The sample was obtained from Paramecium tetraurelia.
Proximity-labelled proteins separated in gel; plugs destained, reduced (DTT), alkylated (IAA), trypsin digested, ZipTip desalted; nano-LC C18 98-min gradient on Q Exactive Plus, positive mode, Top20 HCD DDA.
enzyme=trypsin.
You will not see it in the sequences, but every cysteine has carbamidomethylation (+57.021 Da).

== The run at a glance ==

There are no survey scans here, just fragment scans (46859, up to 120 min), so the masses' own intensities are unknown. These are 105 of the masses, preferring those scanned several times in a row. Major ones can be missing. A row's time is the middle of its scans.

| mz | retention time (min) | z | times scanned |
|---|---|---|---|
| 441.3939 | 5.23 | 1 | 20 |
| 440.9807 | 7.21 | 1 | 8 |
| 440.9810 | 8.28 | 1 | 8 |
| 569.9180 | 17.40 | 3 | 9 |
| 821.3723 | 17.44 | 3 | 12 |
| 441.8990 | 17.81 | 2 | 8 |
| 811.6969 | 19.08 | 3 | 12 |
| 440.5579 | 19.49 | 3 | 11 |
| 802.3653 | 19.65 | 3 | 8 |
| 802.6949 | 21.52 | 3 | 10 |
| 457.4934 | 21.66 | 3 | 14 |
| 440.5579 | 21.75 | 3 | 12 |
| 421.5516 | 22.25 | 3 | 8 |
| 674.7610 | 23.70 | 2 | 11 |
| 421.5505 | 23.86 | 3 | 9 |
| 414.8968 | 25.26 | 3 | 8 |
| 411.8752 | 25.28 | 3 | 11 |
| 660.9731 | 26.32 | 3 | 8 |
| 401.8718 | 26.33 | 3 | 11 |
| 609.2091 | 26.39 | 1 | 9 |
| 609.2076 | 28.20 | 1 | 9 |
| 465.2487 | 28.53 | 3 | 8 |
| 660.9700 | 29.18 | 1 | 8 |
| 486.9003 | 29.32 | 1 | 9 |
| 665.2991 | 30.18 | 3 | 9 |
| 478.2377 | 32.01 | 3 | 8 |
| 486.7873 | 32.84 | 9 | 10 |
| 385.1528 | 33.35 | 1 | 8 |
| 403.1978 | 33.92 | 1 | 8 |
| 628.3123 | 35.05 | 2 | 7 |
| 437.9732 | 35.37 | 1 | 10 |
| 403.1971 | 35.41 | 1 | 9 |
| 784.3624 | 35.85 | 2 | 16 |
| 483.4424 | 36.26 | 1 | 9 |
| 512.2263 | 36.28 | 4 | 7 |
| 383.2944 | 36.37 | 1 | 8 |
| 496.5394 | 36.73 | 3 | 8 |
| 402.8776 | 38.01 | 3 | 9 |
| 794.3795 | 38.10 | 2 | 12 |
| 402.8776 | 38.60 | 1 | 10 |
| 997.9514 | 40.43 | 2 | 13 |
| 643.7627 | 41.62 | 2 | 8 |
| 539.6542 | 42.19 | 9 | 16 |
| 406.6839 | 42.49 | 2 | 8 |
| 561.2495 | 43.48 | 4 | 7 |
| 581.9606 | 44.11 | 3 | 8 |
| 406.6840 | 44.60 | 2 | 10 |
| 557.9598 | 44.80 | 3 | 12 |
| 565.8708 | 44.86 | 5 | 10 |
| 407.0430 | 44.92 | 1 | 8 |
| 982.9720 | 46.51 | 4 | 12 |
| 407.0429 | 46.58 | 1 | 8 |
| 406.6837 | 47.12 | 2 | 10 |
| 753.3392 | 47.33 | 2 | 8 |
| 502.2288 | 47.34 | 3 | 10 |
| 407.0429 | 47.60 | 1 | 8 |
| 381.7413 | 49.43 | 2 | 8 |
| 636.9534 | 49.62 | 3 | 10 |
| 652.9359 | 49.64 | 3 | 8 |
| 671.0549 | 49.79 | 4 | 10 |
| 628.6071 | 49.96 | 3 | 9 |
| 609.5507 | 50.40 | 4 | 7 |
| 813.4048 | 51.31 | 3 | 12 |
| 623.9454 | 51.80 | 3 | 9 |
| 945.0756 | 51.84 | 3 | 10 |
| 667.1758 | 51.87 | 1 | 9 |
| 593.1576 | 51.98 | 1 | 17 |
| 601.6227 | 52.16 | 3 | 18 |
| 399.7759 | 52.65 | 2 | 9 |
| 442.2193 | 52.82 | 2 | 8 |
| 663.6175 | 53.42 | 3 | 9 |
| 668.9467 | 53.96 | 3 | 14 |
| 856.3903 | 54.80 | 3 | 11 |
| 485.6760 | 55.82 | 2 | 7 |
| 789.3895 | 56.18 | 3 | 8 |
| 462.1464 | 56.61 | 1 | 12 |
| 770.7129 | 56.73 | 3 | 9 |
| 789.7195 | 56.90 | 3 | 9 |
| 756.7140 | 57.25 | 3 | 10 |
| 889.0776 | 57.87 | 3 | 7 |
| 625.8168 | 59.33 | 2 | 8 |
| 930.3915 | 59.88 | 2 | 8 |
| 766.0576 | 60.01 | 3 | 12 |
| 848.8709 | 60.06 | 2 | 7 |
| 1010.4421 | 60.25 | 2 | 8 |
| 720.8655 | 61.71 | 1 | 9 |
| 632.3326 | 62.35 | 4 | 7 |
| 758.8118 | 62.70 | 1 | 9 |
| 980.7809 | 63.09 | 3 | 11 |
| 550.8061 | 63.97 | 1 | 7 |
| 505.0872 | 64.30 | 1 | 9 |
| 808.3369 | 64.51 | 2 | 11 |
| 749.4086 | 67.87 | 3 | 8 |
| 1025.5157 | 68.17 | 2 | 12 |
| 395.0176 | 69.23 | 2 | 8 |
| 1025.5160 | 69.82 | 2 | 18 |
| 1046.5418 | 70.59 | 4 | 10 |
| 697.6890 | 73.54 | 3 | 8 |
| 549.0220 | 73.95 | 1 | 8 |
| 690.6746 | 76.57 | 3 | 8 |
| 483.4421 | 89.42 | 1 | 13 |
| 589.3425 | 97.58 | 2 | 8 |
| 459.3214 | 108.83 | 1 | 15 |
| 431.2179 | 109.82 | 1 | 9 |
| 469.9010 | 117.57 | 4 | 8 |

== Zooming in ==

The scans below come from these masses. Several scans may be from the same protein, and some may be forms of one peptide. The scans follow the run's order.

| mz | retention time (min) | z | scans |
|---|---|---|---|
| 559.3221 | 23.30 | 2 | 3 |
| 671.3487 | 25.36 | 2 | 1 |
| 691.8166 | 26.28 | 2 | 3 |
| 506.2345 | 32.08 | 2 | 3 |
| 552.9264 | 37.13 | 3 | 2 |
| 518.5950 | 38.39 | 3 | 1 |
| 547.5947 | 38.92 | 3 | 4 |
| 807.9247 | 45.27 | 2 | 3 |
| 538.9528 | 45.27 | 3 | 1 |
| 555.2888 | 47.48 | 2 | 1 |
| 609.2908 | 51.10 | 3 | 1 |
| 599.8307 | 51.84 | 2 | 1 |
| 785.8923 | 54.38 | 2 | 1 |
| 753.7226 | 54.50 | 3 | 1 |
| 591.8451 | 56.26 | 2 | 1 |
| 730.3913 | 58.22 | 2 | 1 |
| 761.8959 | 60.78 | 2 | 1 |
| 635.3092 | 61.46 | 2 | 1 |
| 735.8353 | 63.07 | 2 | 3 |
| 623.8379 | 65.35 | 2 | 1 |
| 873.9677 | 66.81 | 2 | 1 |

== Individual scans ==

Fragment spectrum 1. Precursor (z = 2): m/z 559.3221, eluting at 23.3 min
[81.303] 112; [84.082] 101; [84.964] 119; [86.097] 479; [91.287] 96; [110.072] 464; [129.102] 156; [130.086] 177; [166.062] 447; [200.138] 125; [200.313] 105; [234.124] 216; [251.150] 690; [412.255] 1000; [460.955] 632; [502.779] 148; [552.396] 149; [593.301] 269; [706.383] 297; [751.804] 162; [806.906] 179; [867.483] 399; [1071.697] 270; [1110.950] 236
Match: IHVNELPPAK
Certainty: strong, 90%
Runners-up: -
From: Jacalin-type lectin domain-containing protein (GSPATT00010996001, A0CVL1)
Annotated peaks: [(412.255, "y4"), (867.483, "y8"), (502.779, "y9^2+ +H"), (251.150, "b2 +IH"), (593.301, "b5 +VNE"), (706.383, "b6 +L"), (129.102, "y1-H2O"), (130.086, "y1-NH3"), (200.138, "y2-H2O"), (84.082, "imm(K-NH3)"), (86.097, "imm(L/I)"), (110.072, "imm(H)")]

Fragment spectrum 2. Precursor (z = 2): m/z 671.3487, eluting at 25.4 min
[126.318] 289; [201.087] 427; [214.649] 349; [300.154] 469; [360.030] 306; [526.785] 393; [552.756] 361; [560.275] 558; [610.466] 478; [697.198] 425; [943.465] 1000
Match: AEVVFQHEVQR
Certainty: strong, 90%
Runners-up: -
From: rRNA 2'-O-methyltransferase fibrillarin (GSPATT00032074001, A0BTH5)
Annotated peaks: [(943.465, "y7"), (201.087, "b2 +AE"), (300.154, "b3 +V")]

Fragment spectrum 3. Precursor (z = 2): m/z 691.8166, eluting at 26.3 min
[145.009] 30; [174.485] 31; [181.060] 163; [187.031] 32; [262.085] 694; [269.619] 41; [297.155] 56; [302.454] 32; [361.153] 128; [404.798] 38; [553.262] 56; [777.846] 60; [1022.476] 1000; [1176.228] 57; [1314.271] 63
Match: NM(ox)VPGESVYNEK
Certainty: strong, 90%
Runners-up: -
From: rRNA 2'-O-methyltransferase fibrillarin (GSPATT00032074001, A0BTH5)
Annotated peaks: [(553.262, "y4"), (1022.476, "y9"), (262.085, "b2 +NM(ox)"), (361.153, "b3 +V"), (297.155, "b3-CH4SO")]

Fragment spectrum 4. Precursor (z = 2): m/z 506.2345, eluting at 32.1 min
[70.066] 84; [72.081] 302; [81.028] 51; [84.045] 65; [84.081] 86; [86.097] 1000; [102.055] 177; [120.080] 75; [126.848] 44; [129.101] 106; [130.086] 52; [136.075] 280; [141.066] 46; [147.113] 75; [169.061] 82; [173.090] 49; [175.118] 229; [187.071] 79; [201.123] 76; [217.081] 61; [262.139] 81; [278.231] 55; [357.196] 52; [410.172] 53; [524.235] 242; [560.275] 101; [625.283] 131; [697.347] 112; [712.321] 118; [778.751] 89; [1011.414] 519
Match: EGLSTFDDK
Certainty: very strong, 99%
Runners-up: -
From: Jacalin-type lectin domain-containing protein (GSPATT00010996001, A0CVL1)
Annotated peaks: [(147.113, "y1 +K"), (262.139, "y2 +D"), (524.235, "y4 +FD"), (625.283, "y5 +T"), (712.321, "y6 +S"), (187.071, "b2 +EG"), (129.101, "y1-H2O"), (130.086, "y1-NH3"), (169.061, "b2-H2O"), (102.055, "a1"), (201.123, "int(LS)"), (84.045, "imm(E-H2O)"), (84.081, "imm(K-NH3)"), (86.097, "imm(L/I)"), (120.080, "imm(F)")]

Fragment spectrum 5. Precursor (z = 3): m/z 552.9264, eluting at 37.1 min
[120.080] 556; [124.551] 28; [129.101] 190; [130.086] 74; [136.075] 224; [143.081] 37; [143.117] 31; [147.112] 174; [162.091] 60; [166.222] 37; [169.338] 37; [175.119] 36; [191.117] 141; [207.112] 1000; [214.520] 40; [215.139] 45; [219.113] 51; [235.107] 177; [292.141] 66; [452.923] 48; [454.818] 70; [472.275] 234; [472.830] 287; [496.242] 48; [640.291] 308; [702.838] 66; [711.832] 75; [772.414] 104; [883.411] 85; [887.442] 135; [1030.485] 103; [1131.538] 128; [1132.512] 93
Match: SFPGHTFGSVSGGYEK
Certainty: strong, 90%
Runners-up: -
From: a variant or close relative of Jacalin-type lectin domain-containing protein (GSPATT00010996001, A0CVL1)
Annotated peaks: [(147.112, "y1 +K"), (496.242, "y4 +GYE"), (640.291, "y6 +SG"), (883.411, "y9 +GSV"), (1030.485, "y10 +F"), (1131.538, "y11 +T"), (711.832, "y14^2+ +PGH"), (235.107, "b2 +SF"), (129.101, "y1-H2O"), (130.086, "y1-NH3"), (702.838, "y14-H2O^2+"), (207.112, "a2"), (292.141, "int(PGH)"), (120.080, "imm(F)"), (136.075, "imm(Y)")]

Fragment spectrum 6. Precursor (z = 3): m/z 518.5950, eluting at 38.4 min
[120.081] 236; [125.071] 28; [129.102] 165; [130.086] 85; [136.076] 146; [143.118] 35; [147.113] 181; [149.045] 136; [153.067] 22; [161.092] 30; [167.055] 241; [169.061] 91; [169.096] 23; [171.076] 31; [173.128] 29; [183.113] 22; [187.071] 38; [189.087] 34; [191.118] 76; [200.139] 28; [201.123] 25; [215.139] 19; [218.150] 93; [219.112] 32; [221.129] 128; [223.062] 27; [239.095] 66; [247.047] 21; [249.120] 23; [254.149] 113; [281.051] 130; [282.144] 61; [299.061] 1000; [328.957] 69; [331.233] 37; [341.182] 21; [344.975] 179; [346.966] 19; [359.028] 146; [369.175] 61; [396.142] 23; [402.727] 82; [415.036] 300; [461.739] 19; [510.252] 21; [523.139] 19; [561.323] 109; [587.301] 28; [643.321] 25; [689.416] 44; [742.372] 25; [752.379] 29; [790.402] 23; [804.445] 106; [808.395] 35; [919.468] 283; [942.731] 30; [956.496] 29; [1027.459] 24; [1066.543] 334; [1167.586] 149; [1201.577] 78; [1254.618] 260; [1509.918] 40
Relative to scan 4, the neutral mass is about 542.31 Da heavier. Recurring here: that scan's b2 and y1. Shifted by that mass: that scan's y2 to 804.445 (y7 here), y4 to 1066.543 (y9 here), y5 to 1167.586 (y10 here), y6 to 1254.618 (y11 here).
Match: EGLSTFDDKTELAK
Certainty: very strong, 99%
Runners-up: -
From: Jacalin-type lectin domain-containing protein (GSPATT00010996001, A0CVL1)
Annotated peaks: [(147.113, "y1 +K"), (218.150, "y2 +A"), (331.233, "y3 +L"), (561.323, "y5 +TE"), (689.416, "y6 +K"), (804.445, "y7 +D"), (402.727, "y7^2+"), (919.468, "y8 +D"), (1066.543, "y9 +F"), (1167.586, "y10 +T"), (1254.618, "y11 +S"), (187.071, "b2 +EG"), (129.102, "y1-H2O"), (130.086, "y1-NH3"), (200.139, "y2-H2O"), (201.123, "y2-NH3"), (169.061, "b2-H2O"), (282.144, "b3-H2O"), (369.175, "b4-H2O"), (120.081, "imm(F)")]

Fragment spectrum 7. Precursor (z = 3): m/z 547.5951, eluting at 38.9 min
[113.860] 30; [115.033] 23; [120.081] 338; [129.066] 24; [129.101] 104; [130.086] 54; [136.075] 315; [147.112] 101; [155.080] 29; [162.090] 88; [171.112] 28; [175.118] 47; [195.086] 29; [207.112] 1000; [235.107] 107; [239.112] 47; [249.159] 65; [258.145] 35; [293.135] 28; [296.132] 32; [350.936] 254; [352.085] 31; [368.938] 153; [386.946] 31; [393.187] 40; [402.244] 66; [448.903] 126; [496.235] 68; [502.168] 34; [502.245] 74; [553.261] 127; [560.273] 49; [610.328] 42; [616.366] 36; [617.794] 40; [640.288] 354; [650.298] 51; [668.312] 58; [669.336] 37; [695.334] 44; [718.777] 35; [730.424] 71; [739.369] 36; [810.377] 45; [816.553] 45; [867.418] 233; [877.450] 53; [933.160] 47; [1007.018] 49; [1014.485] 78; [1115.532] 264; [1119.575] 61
Match: SFPGHTFGAVSGGYEK
Certainty: very strong, 99%
Runners-up: -
From: Jacalin-type lectin domain-containing protein (GSPATT00010996001, A0CVL1)
Annotated peaks: [(147.112, "y1 +K"), (496.235, "y4 +GYE"), (553.261, "y5 +G"), (640.288, "y6 +S"), (867.418, "y9 +GAV"), (1014.485, "y10 +F"), (1115.532, "y11 +T"), (235.107, "b2 +SF"), (129.101, "y1-H2O"), (130.086, "y1-NH3"), (258.145, "y2-H2O"), (617.794, "y12-H2O^2+"), (207.112, "a2"), (129.066, "int(GA)"), (155.080, "int(PG)"), (171.112, "int(AV)"), (195.086, "int(GH)"), (239.112, "int(HT)"), (296.132, "int(GHT)"), (393.187, "int(PGHT)"), (120.081, "imm(F)"), (136.075, "imm(Y)")]

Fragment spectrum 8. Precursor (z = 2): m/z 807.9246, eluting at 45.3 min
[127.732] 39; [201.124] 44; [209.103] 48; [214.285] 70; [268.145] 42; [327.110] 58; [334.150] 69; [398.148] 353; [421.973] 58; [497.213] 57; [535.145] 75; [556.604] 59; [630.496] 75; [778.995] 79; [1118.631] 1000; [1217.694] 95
Match: (ac)-M(ox)HAVPEHVTIGLPR
Certainty: weak, 60%
Runners-up: -
From: Jacalin-type lectin domain-containing protein (GSPATT00010996001, A0CVL1), if the peptide is right
Annotated peaks: [(1118.631, "y10"), (1217.694, "y11 +V"), (327.110, "b2 +(ac)-M(ox)H"), (398.148, "b3 +A"), (497.213, "b4 +V"), (334.150, "b3-CH4SO"), (201.124, "int(VT)"), (209.103, "int(HA)")]

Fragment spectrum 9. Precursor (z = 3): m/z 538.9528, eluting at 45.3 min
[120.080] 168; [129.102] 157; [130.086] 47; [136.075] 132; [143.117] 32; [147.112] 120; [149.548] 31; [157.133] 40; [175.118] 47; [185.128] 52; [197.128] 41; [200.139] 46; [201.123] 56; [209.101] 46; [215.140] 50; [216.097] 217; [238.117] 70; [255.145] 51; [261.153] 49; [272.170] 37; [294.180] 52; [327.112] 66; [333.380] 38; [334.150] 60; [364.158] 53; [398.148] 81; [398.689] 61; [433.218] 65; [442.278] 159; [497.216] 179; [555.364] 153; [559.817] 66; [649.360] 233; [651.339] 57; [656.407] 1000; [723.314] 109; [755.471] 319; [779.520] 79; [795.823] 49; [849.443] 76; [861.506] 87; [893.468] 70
Match: (ac)-M(ox)HAVPEHVTIGLPR
Certainty: very strong, 99%
Runners-up: -
From: Jacalin-type lectin domain-containing protein (GSPATT00010996001, A0CVL1)
Annotated peaks: [(175.118, "y1 +R"), (272.170, "y2 +P"), (442.278, "y4 +GL"), (555.364, "y5 +I"), (656.407, "y6 +T"), (755.471, "y7 +V"), (559.817, "y10^2+ +PEH"), (327.112, "b2 +(ac)-M(ox)H"), (398.148, "b3 +A"), (497.216, "b4 +V"), (723.314, "b6 +PE"), (255.145, "y2-NH3"), (334.150, "b3-CH4SO"), (433.218, "b4-CH4SO"), (197.128, "int(VP)"), (201.123, "int(VT)"), (209.101, "int(HA)"), (215.140, "int(TI)"), (364.158, "int(PEH)")]

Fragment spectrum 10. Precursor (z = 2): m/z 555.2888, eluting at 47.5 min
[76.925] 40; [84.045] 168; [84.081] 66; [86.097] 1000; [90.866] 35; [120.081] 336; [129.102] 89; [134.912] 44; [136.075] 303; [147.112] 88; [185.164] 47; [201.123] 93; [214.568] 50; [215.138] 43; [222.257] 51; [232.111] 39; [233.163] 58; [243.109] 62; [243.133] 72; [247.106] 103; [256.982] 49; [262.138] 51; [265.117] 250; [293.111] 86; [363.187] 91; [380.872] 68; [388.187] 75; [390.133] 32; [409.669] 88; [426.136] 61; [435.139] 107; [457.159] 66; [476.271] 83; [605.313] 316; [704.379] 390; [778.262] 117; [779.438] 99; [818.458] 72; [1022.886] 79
Match: EYIVELTDK
Certainty: very strong, 99%
Runners-up: -
From: Dynamin-related protein, putative (DRPA1, Q3SEK6)
Annotated peaks: [(147.112, "y1 +K"), (262.138, "y2 +D"), (363.187, "y3 +T"), (476.271, "y4 +L"), (605.313, "y5 +E"), (704.379, "y6 +V"), (293.111, "b2 +EY"), (129.102, "y1-H2O"), (388.187, "b3-H2O"), (265.117, "a2"), (215.138, "int(LT)"), (243.133, "int(EL)"), (84.045, "imm(E-H2O)"), (84.081, "imm(K-NH3)"), (86.097, "imm(L/I)"), (136.075, "imm(Y)")]

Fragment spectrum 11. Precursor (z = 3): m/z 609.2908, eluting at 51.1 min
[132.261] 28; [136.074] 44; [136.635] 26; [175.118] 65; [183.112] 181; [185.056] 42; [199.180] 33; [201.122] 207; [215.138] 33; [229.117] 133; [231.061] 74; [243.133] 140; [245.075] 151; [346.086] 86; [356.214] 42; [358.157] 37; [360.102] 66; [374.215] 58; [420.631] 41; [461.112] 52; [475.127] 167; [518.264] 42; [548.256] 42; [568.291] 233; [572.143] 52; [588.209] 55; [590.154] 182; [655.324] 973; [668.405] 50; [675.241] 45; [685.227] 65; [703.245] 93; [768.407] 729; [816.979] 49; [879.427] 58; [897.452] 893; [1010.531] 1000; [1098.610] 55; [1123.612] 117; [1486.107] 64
Match: IDDDDEILEISGHAGAR
Certainty: very strong, 99%
Runners-up: -
From: Jacalin-type lectin domain-containing protein (GSPATT00010996001, A0CVL1)
Annotated peaks: [(175.118, "y1 +R"), (374.215, "y4 +AGA"), (568.291, "y6 +GH"), (655.324, "y7 +S"), (768.407, "y8 +I"), (897.452, "y9 +E"), (1010.531, "y10 +L"), (1123.612, "y11 +I"), (229.117, "b2 +ID"), (703.245, "b6"), (685.227, "b6-H2O"), (201.122, "a2"), (675.241, "a6"), (215.138, "int(EI-CO)"), (231.061, "int(DD)"), (243.133, "int(EI)"), (245.075, "int(DE)"), (346.086, "int(DDD)"), (356.214, "int(EIL)"), (358.157, "int(DEI)"), (360.102, "int(DDE)"), (461.112, "int(DDDD)"), (475.127, "int(DDDE)")]

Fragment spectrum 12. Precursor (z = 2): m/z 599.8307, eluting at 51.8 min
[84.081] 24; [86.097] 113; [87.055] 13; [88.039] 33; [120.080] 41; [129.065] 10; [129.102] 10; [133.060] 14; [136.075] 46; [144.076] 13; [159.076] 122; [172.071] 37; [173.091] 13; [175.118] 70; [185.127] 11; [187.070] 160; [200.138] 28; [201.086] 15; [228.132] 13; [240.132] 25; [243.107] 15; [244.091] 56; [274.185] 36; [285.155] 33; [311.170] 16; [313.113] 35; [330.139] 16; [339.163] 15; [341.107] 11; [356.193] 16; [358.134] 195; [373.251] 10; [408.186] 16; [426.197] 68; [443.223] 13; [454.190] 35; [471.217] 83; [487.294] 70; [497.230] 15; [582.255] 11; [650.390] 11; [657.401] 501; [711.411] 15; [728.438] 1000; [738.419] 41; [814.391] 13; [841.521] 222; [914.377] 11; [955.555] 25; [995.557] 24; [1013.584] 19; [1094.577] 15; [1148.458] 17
Match: DAGNIAGLNVVR
Certainty: very strong, 99%
Runners-up: -
From: ER-type hsp70 (Hsp70Pt09, Q3SE33)
Annotated peaks: [(175.118, "y1 +R"), (274.185, "y2 +V"), (373.251, "y3 +V"), (487.294, "y4 +N"), (657.401, "y6 +GL"), (728.438, "y7 +A"), (841.521, "y8 +I"), (955.555, "y9 +N"), (187.070, "b2 +DA"), (244.091, "b3 +G"), (358.134, "b4 +N"), (471.217, "b5 +I"), (711.411, "y7-NH3"), (995.557, "y10-NH3"), (341.107, "b4-NH3"), (454.190, "b5-NH3"), (88.039, "a1"), (159.076, "a2"), (330.139, "a4"), (443.223, "a5"), (129.065, "int(AG)"), (144.076, "int(GN-CO)"), (172.071, "int(GN)"), (185.127, "int(IA)"), (200.138, "int(NI-CO)"), (228.132, "int(NI)"), (243.107, "int(AGN)"), (285.155, "int(GNI)"), (356.193, "int(AGNI)"), (86.097, "imm(L/I)"), (87.055, "imm(N)")]

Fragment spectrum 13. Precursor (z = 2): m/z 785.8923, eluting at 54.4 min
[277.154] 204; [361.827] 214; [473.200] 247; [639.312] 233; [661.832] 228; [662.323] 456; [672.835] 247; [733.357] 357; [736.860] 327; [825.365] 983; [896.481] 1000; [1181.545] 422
Match: LYLNELYNEQSGK
Certainty: strong, 90%
Runners-up: -
From: Dynamin-related protein, putative (DRPA1, Q3SEK6)
Annotated peaks: [(662.323, "y6"), (825.365, "y7 +Y"), (1181.545, "y10 +NEL"), (277.154, "b2 +LY"), (639.312, "y11-NH3^2+")]

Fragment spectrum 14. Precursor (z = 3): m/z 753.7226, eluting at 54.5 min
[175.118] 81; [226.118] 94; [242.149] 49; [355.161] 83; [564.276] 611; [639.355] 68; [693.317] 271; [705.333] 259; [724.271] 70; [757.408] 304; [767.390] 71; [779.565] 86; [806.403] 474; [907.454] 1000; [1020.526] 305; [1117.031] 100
Match: LKDEGLTPQEQLTLEPYER
Certainty: strong, 90%
Runners-up: -
From: rRNA 2'-O-methyltransferase fibrillarin (GSPATT00032074001, A0BTH5)
Annotated peaks: [(175.118, "y1 +R"), (564.276, "y4 +PYE"), (693.317, "y5 +E"), (806.403, "y6 +L"), (907.454, "y7 +T"), (1020.526, "y8 +L"), (757.408, "b7"), (226.118, "int(PQ)"), (242.149, "int(QL)"), (355.161, "int(PQE)")]

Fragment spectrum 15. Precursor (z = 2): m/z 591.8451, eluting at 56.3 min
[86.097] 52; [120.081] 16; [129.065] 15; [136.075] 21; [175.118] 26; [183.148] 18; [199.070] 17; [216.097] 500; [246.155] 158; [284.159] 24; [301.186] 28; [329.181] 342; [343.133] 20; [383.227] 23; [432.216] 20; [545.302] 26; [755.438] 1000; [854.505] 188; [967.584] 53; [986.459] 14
Match: TNIVPIIADAR
Certainty: very strong, 99%
Runners-up: -
From: rRNA 2'-O-methyltransferase fibrillarin (GSPATT00032074001, A0BTH5)
Annotated peaks: [(175.118, "y1 +R"), (246.155, "y2 +A"), (432.216, "y4 +AD"), (545.302, "y5 +I"), (755.438, "y7 +PI"), (854.505, "y8 +V"), (967.584, "y9 +I"), (216.097, "b2 +TN"), (329.181, "b3 +I"), (199.070, "b2-NH3"), (301.186, "a3"), (86.097, "imm(L/I)")]

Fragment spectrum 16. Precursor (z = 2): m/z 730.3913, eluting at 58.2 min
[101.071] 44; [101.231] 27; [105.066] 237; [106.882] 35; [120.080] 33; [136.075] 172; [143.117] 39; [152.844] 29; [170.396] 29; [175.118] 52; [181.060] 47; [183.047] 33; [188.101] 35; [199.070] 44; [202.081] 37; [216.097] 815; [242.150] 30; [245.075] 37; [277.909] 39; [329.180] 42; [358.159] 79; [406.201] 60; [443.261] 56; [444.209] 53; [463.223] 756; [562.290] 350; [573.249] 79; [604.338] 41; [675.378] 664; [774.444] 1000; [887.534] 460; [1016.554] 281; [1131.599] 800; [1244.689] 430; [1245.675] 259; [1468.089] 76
Match: SQIDEIVLVGGSSR
Certainty: very strong, 99%
Runners-up: -
From: ER-type hsp70 (Hsp70Pt09, Q3SE33)
Annotated peaks: [(175.118, "y1 +R"), (406.201, "y4 +GSS"), (463.223, "y5 +G"), (562.290, "y6 +V"), (675.378, "y7 +L"), (774.444, "y8 +V"), (887.534, "y9 +I"), (1016.554, "y10 +E"), (1131.599, "y11 +D"), (1244.689, "y12 +I"), (216.097, "b2 +SQ"), (329.180, "b3 +I"), (444.209, "b4 +D"), (573.249, "b5 +E"), (199.070, "b2-NH3"), (188.101, "a2"), (202.081, "int(GGS)"), (242.150, "int(QI)"), (245.075, "int(DE)"), (358.159, "int(IDE)"), (101.071, "imm(Q)")]

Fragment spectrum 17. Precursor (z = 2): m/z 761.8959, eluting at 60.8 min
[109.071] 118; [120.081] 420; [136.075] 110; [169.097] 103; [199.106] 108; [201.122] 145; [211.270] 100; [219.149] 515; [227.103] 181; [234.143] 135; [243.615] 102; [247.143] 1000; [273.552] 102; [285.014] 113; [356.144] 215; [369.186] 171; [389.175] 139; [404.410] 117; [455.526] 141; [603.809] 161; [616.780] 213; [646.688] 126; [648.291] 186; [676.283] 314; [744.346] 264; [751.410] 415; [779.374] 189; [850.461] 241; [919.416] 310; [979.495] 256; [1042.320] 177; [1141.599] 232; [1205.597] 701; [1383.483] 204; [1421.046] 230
Match: VFAPEEVSAM(ox)VLSK
Certainty: strong, 90%
Runners-up: -
From: ER-type hsp70 (Hsp70Pt09, Q3SE33)
Annotated peaks: [(234.143, "y2 +SK"), (751.410, "y7"), (850.461, "y8 +V"), (979.495, "y9 +E"), (1205.597, "y11 +PE"), (247.143, "b2 +VF"), (1141.599, "y11-CH4SO"), (219.149, "a2"), (169.097, "int(AP)"), (201.122, "int(LS)"), (356.144, "int(PEE)"), (120.081, "imm(F)")]

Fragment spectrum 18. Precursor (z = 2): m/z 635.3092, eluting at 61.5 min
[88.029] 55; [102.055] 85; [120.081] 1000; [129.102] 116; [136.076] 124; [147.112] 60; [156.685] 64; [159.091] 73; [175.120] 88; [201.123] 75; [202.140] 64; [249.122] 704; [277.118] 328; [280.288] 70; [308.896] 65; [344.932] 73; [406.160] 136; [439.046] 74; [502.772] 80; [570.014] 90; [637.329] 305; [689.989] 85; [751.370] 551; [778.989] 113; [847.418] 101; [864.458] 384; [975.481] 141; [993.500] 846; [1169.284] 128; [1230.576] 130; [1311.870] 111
Match: FEELNSDLFR
Certainty: very strong, 99%
Runners-up: -
From: ER-type hsp70 (Hsp70Pt09, Q3SE33)
Annotated peaks: [(175.120, "y1 +R"), (637.329, "y5"), (751.370, "y6 +N"), (864.458, "y7 +L"), (993.500, "y8 +E"), (277.118, "b2 +FE"), (406.160, "b3 +E"), (975.481, "y8-H2O"), (249.122, "a2"), (102.055, "imm(E)"), (120.081, "imm(F)")]

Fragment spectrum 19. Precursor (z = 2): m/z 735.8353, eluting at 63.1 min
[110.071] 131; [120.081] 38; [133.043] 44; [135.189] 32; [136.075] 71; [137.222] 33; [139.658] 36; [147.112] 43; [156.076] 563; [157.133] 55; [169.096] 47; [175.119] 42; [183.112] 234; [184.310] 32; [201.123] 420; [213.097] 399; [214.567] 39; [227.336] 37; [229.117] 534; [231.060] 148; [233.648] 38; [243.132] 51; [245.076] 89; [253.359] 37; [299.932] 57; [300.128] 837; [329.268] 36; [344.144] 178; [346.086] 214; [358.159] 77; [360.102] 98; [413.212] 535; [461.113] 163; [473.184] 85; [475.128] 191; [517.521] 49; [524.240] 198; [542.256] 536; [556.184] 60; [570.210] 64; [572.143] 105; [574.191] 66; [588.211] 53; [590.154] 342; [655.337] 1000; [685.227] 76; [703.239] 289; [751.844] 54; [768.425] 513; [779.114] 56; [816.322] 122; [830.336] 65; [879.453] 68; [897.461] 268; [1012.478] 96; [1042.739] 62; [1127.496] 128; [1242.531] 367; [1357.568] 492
Compared with scan 11, the neutral mass is about 355.19 Da lighter. Shared peaks include that scan's b2 and b6. Moved by the same mass: scan 11's y6 to 213.097 (y2 here), y7 to 300.128 (y3 here), y8 to 413.212 (y4 here), y9 to 542.256 (y5 here), y10 to 655.337 (y6 here).
Match: IDDDDEILEISGH
Certainty: very strong, 99%
Runners-up: -
From: Jacalin-type lectin domain-containing protein (GSPATT00010996001, A0CVL1)
Annotated peaks: [(156.076, "y1 +H"), (213.097, "y2 +G"), (300.128, "y3 +S"), (413.212, "y4 +I"), (542.256, "y5 +E"), (655.337, "y6 +L"), (768.425, "y7 +I"), (897.461, "y8 +E"), (1242.531, "y11 +DDD"), (1357.568, "y12 +D"), (229.117, "b2 +ID"), (344.144, "b3 +D"), (574.191, "b5 +DD"), (703.239, "b6 +E"), (816.322, "b7 +I"), (524.240, "y5-H2O"), (879.453, "y8-H2O"), (556.184, "b5-H2O"), (685.227, "b6-H2O"), (201.123, "a2"), (231.060, "int(DD)"), (243.132, "int(EI)"), (245.076, "int(DE)"), (346.086, "int(DDD)"), (358.159, "int(DEI)"), (360.102, "int(DDE)"), (461.113, "int(DDDD)"), (473.184, "int(DDEI)"), (475.128, "int(DDDE)"), (110.071, "imm(H)")]

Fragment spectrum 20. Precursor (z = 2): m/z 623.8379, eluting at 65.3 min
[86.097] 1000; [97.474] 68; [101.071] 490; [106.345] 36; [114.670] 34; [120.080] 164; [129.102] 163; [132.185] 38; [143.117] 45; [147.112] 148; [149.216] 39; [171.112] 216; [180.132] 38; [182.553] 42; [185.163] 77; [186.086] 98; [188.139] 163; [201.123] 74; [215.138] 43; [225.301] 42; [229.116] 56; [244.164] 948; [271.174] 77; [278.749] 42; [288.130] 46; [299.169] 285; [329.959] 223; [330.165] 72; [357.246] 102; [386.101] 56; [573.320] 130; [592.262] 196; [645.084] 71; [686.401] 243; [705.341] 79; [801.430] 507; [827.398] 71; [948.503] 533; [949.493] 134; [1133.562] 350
Match: LGQFDLTDIPK
Certainty: very strong, 99%
Runners-up: -
From: ER-type hsp70 (Hsp70Pt09, Q3SE33)
Annotated peaks: [(147.112, "y1 +K"), (244.164, "y2 +P"), (357.246, "y3 +I"), (573.320, "y5 +TD"), (686.401, "y6 +L"), (801.430, "y7 +D"), (948.503, "y8 +F"), (171.112, "b2 +LG"), (299.169, "b3 +Q"), (129.102, "y1-H2O"), (143.117, "a2"), (271.174, "a3"), (186.086, "int(GQ)"), (201.123, "int(DL-CO)"), (215.138, "int(LT)"), (229.116, "int(DL)"), (330.165, "int(DLT)"), (86.097, "imm(L/I)"), (101.071, "imm(Q)"), (120.080, "imm(F)")]

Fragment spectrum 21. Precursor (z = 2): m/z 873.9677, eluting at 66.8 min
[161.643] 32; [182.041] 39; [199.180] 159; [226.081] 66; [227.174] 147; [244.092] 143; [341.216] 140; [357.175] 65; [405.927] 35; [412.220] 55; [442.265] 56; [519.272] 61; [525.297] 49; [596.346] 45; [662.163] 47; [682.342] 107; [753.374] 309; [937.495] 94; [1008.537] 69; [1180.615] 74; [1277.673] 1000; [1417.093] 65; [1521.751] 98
Match: ILNEPTAAAIAYGLDSK
Certainty: very strong, 99%
Runners-up: -
From: ER-type hsp70 (Hsp70Pt09, Q3SE33)
Annotated peaks: [(519.272, "y5"), (682.342, "y6 +Y"), (753.374, "y7 +A"), (937.495, "y9 +AI"), (1008.537, "y10 +A"), (1180.615, "y12 +TA"), (1277.673, "y13 +P"), (227.174, "b2 +IL"), (341.216, "b3 +N"), (199.180, "a2"), (226.081, "int(NE-H2O)"), (244.092, "int(NE)"), (357.175, "int(LNE)"), (412.220, "int(PTAAA)"), (525.297, "int(PTAAAI)")]

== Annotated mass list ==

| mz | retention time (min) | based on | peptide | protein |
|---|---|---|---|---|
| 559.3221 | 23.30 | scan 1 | IHVNELPPAK | Jacalin-type lectin domain-containing protein (A0CVL1) |
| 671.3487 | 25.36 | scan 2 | AEVVFQHEVQR | rRNA 2'-O-methyltransferase fibrillarin (A0BTH5) |
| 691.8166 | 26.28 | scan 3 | NM(ox)VPGESVYNEK | rRNA 2'-O-methyltransferase fibrillarin (A0BTH5) |
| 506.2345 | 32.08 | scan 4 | EGLSTFDDK | Jacalin-type lectin domain-containing protein (A0CVL1) |
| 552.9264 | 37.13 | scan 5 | SFPGHTFGSVSGGYEK | a variant or close relative of Jacalin-type lectin domain-containing protein (A0CVL1) |
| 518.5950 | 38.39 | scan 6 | EGLSTFDDKTELAK | Jacalin-type lectin domain-containing protein (A0CVL1) |
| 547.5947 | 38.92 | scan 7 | SFPGHTFGAVSGGYEK | Jacalin-type lectin domain-containing protein (A0CVL1) |
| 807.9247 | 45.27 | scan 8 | (ac)-M(ox)HAVPEHVTIGLPR (uncertain) | Jacalin-type lectin domain-containing protein (A0CVL1), if the peptide is right |
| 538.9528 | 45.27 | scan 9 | (ac)-M(ox)HAVPEHVTIGLPR | Jacalin-type lectin domain-containing protein (A0CVL1) |
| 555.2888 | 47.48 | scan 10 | EYIVELTDK | DRPA1 |
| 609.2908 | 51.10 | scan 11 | IDDDDEILEISGHAGAR | Jacalin-type lectin domain-containing protein (A0CVL1) |
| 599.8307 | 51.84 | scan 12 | DAGNIAGLNVVR | Hsp70Pt09 |
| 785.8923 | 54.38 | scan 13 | LYLNELYNEQSGK | DRPA1 |
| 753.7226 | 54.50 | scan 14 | LKDEGLTPQEQLTLEPYER | rRNA 2'-O-methyltransferase fibrillarin (A0BTH5) |
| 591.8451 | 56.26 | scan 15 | TNIVPIIADAR | rRNA 2'-O-methyltransferase fibrillarin (A0BTH5) |
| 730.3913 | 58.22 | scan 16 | SQIDEIVLVGGSSR | Hsp70Pt09 |
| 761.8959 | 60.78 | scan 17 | VFAPEEVSAM(ox)VLSK | Hsp70Pt09 |
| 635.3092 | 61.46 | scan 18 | FEELNSDLFR | Hsp70Pt09 |
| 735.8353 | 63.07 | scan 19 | IDDDDEILEISGH | Jacalin-type lectin domain-containing protein (A0CVL1) |
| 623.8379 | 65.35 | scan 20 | LGQFDLTDIPK | Hsp70Pt09 |
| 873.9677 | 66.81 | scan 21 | ILNEPTAAAIAYGLDSK | Hsp70Pt09 |

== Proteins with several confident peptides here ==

- Scans 1, 4, 5, 6, 7, 9, 11 and 19: 8 peptides of Jacalin-type lectin domain-containing protein (GSPATT00010996001, A0CVL1) or of its close relatives. Scan 8 may belong here too.
- Scans 2, 3, 14 and 15: 4 peptides of rRNA 2'-O-methyltransferase fibrillarin (GSPATT00032074001, A0BTH5). These scans cover residues 70-81, 170-180 and 237-266 of its 277 residues.
- Scans 10 and 13: 2 peptides of Dynamin-related protein, putative (DRPA1, Q3SEK6). These scans cover residues 109-117 and 379-391 of its 691 residues.
- Scans 12, 16, 17, 18, 20 and 21: 6 peptides of ER-type hsp70 (Hsp70Pt09, Q3SE33). These scans cover residues 131-144, 178-206, 319-328, 346-359 and 473-483 of its 649 residues.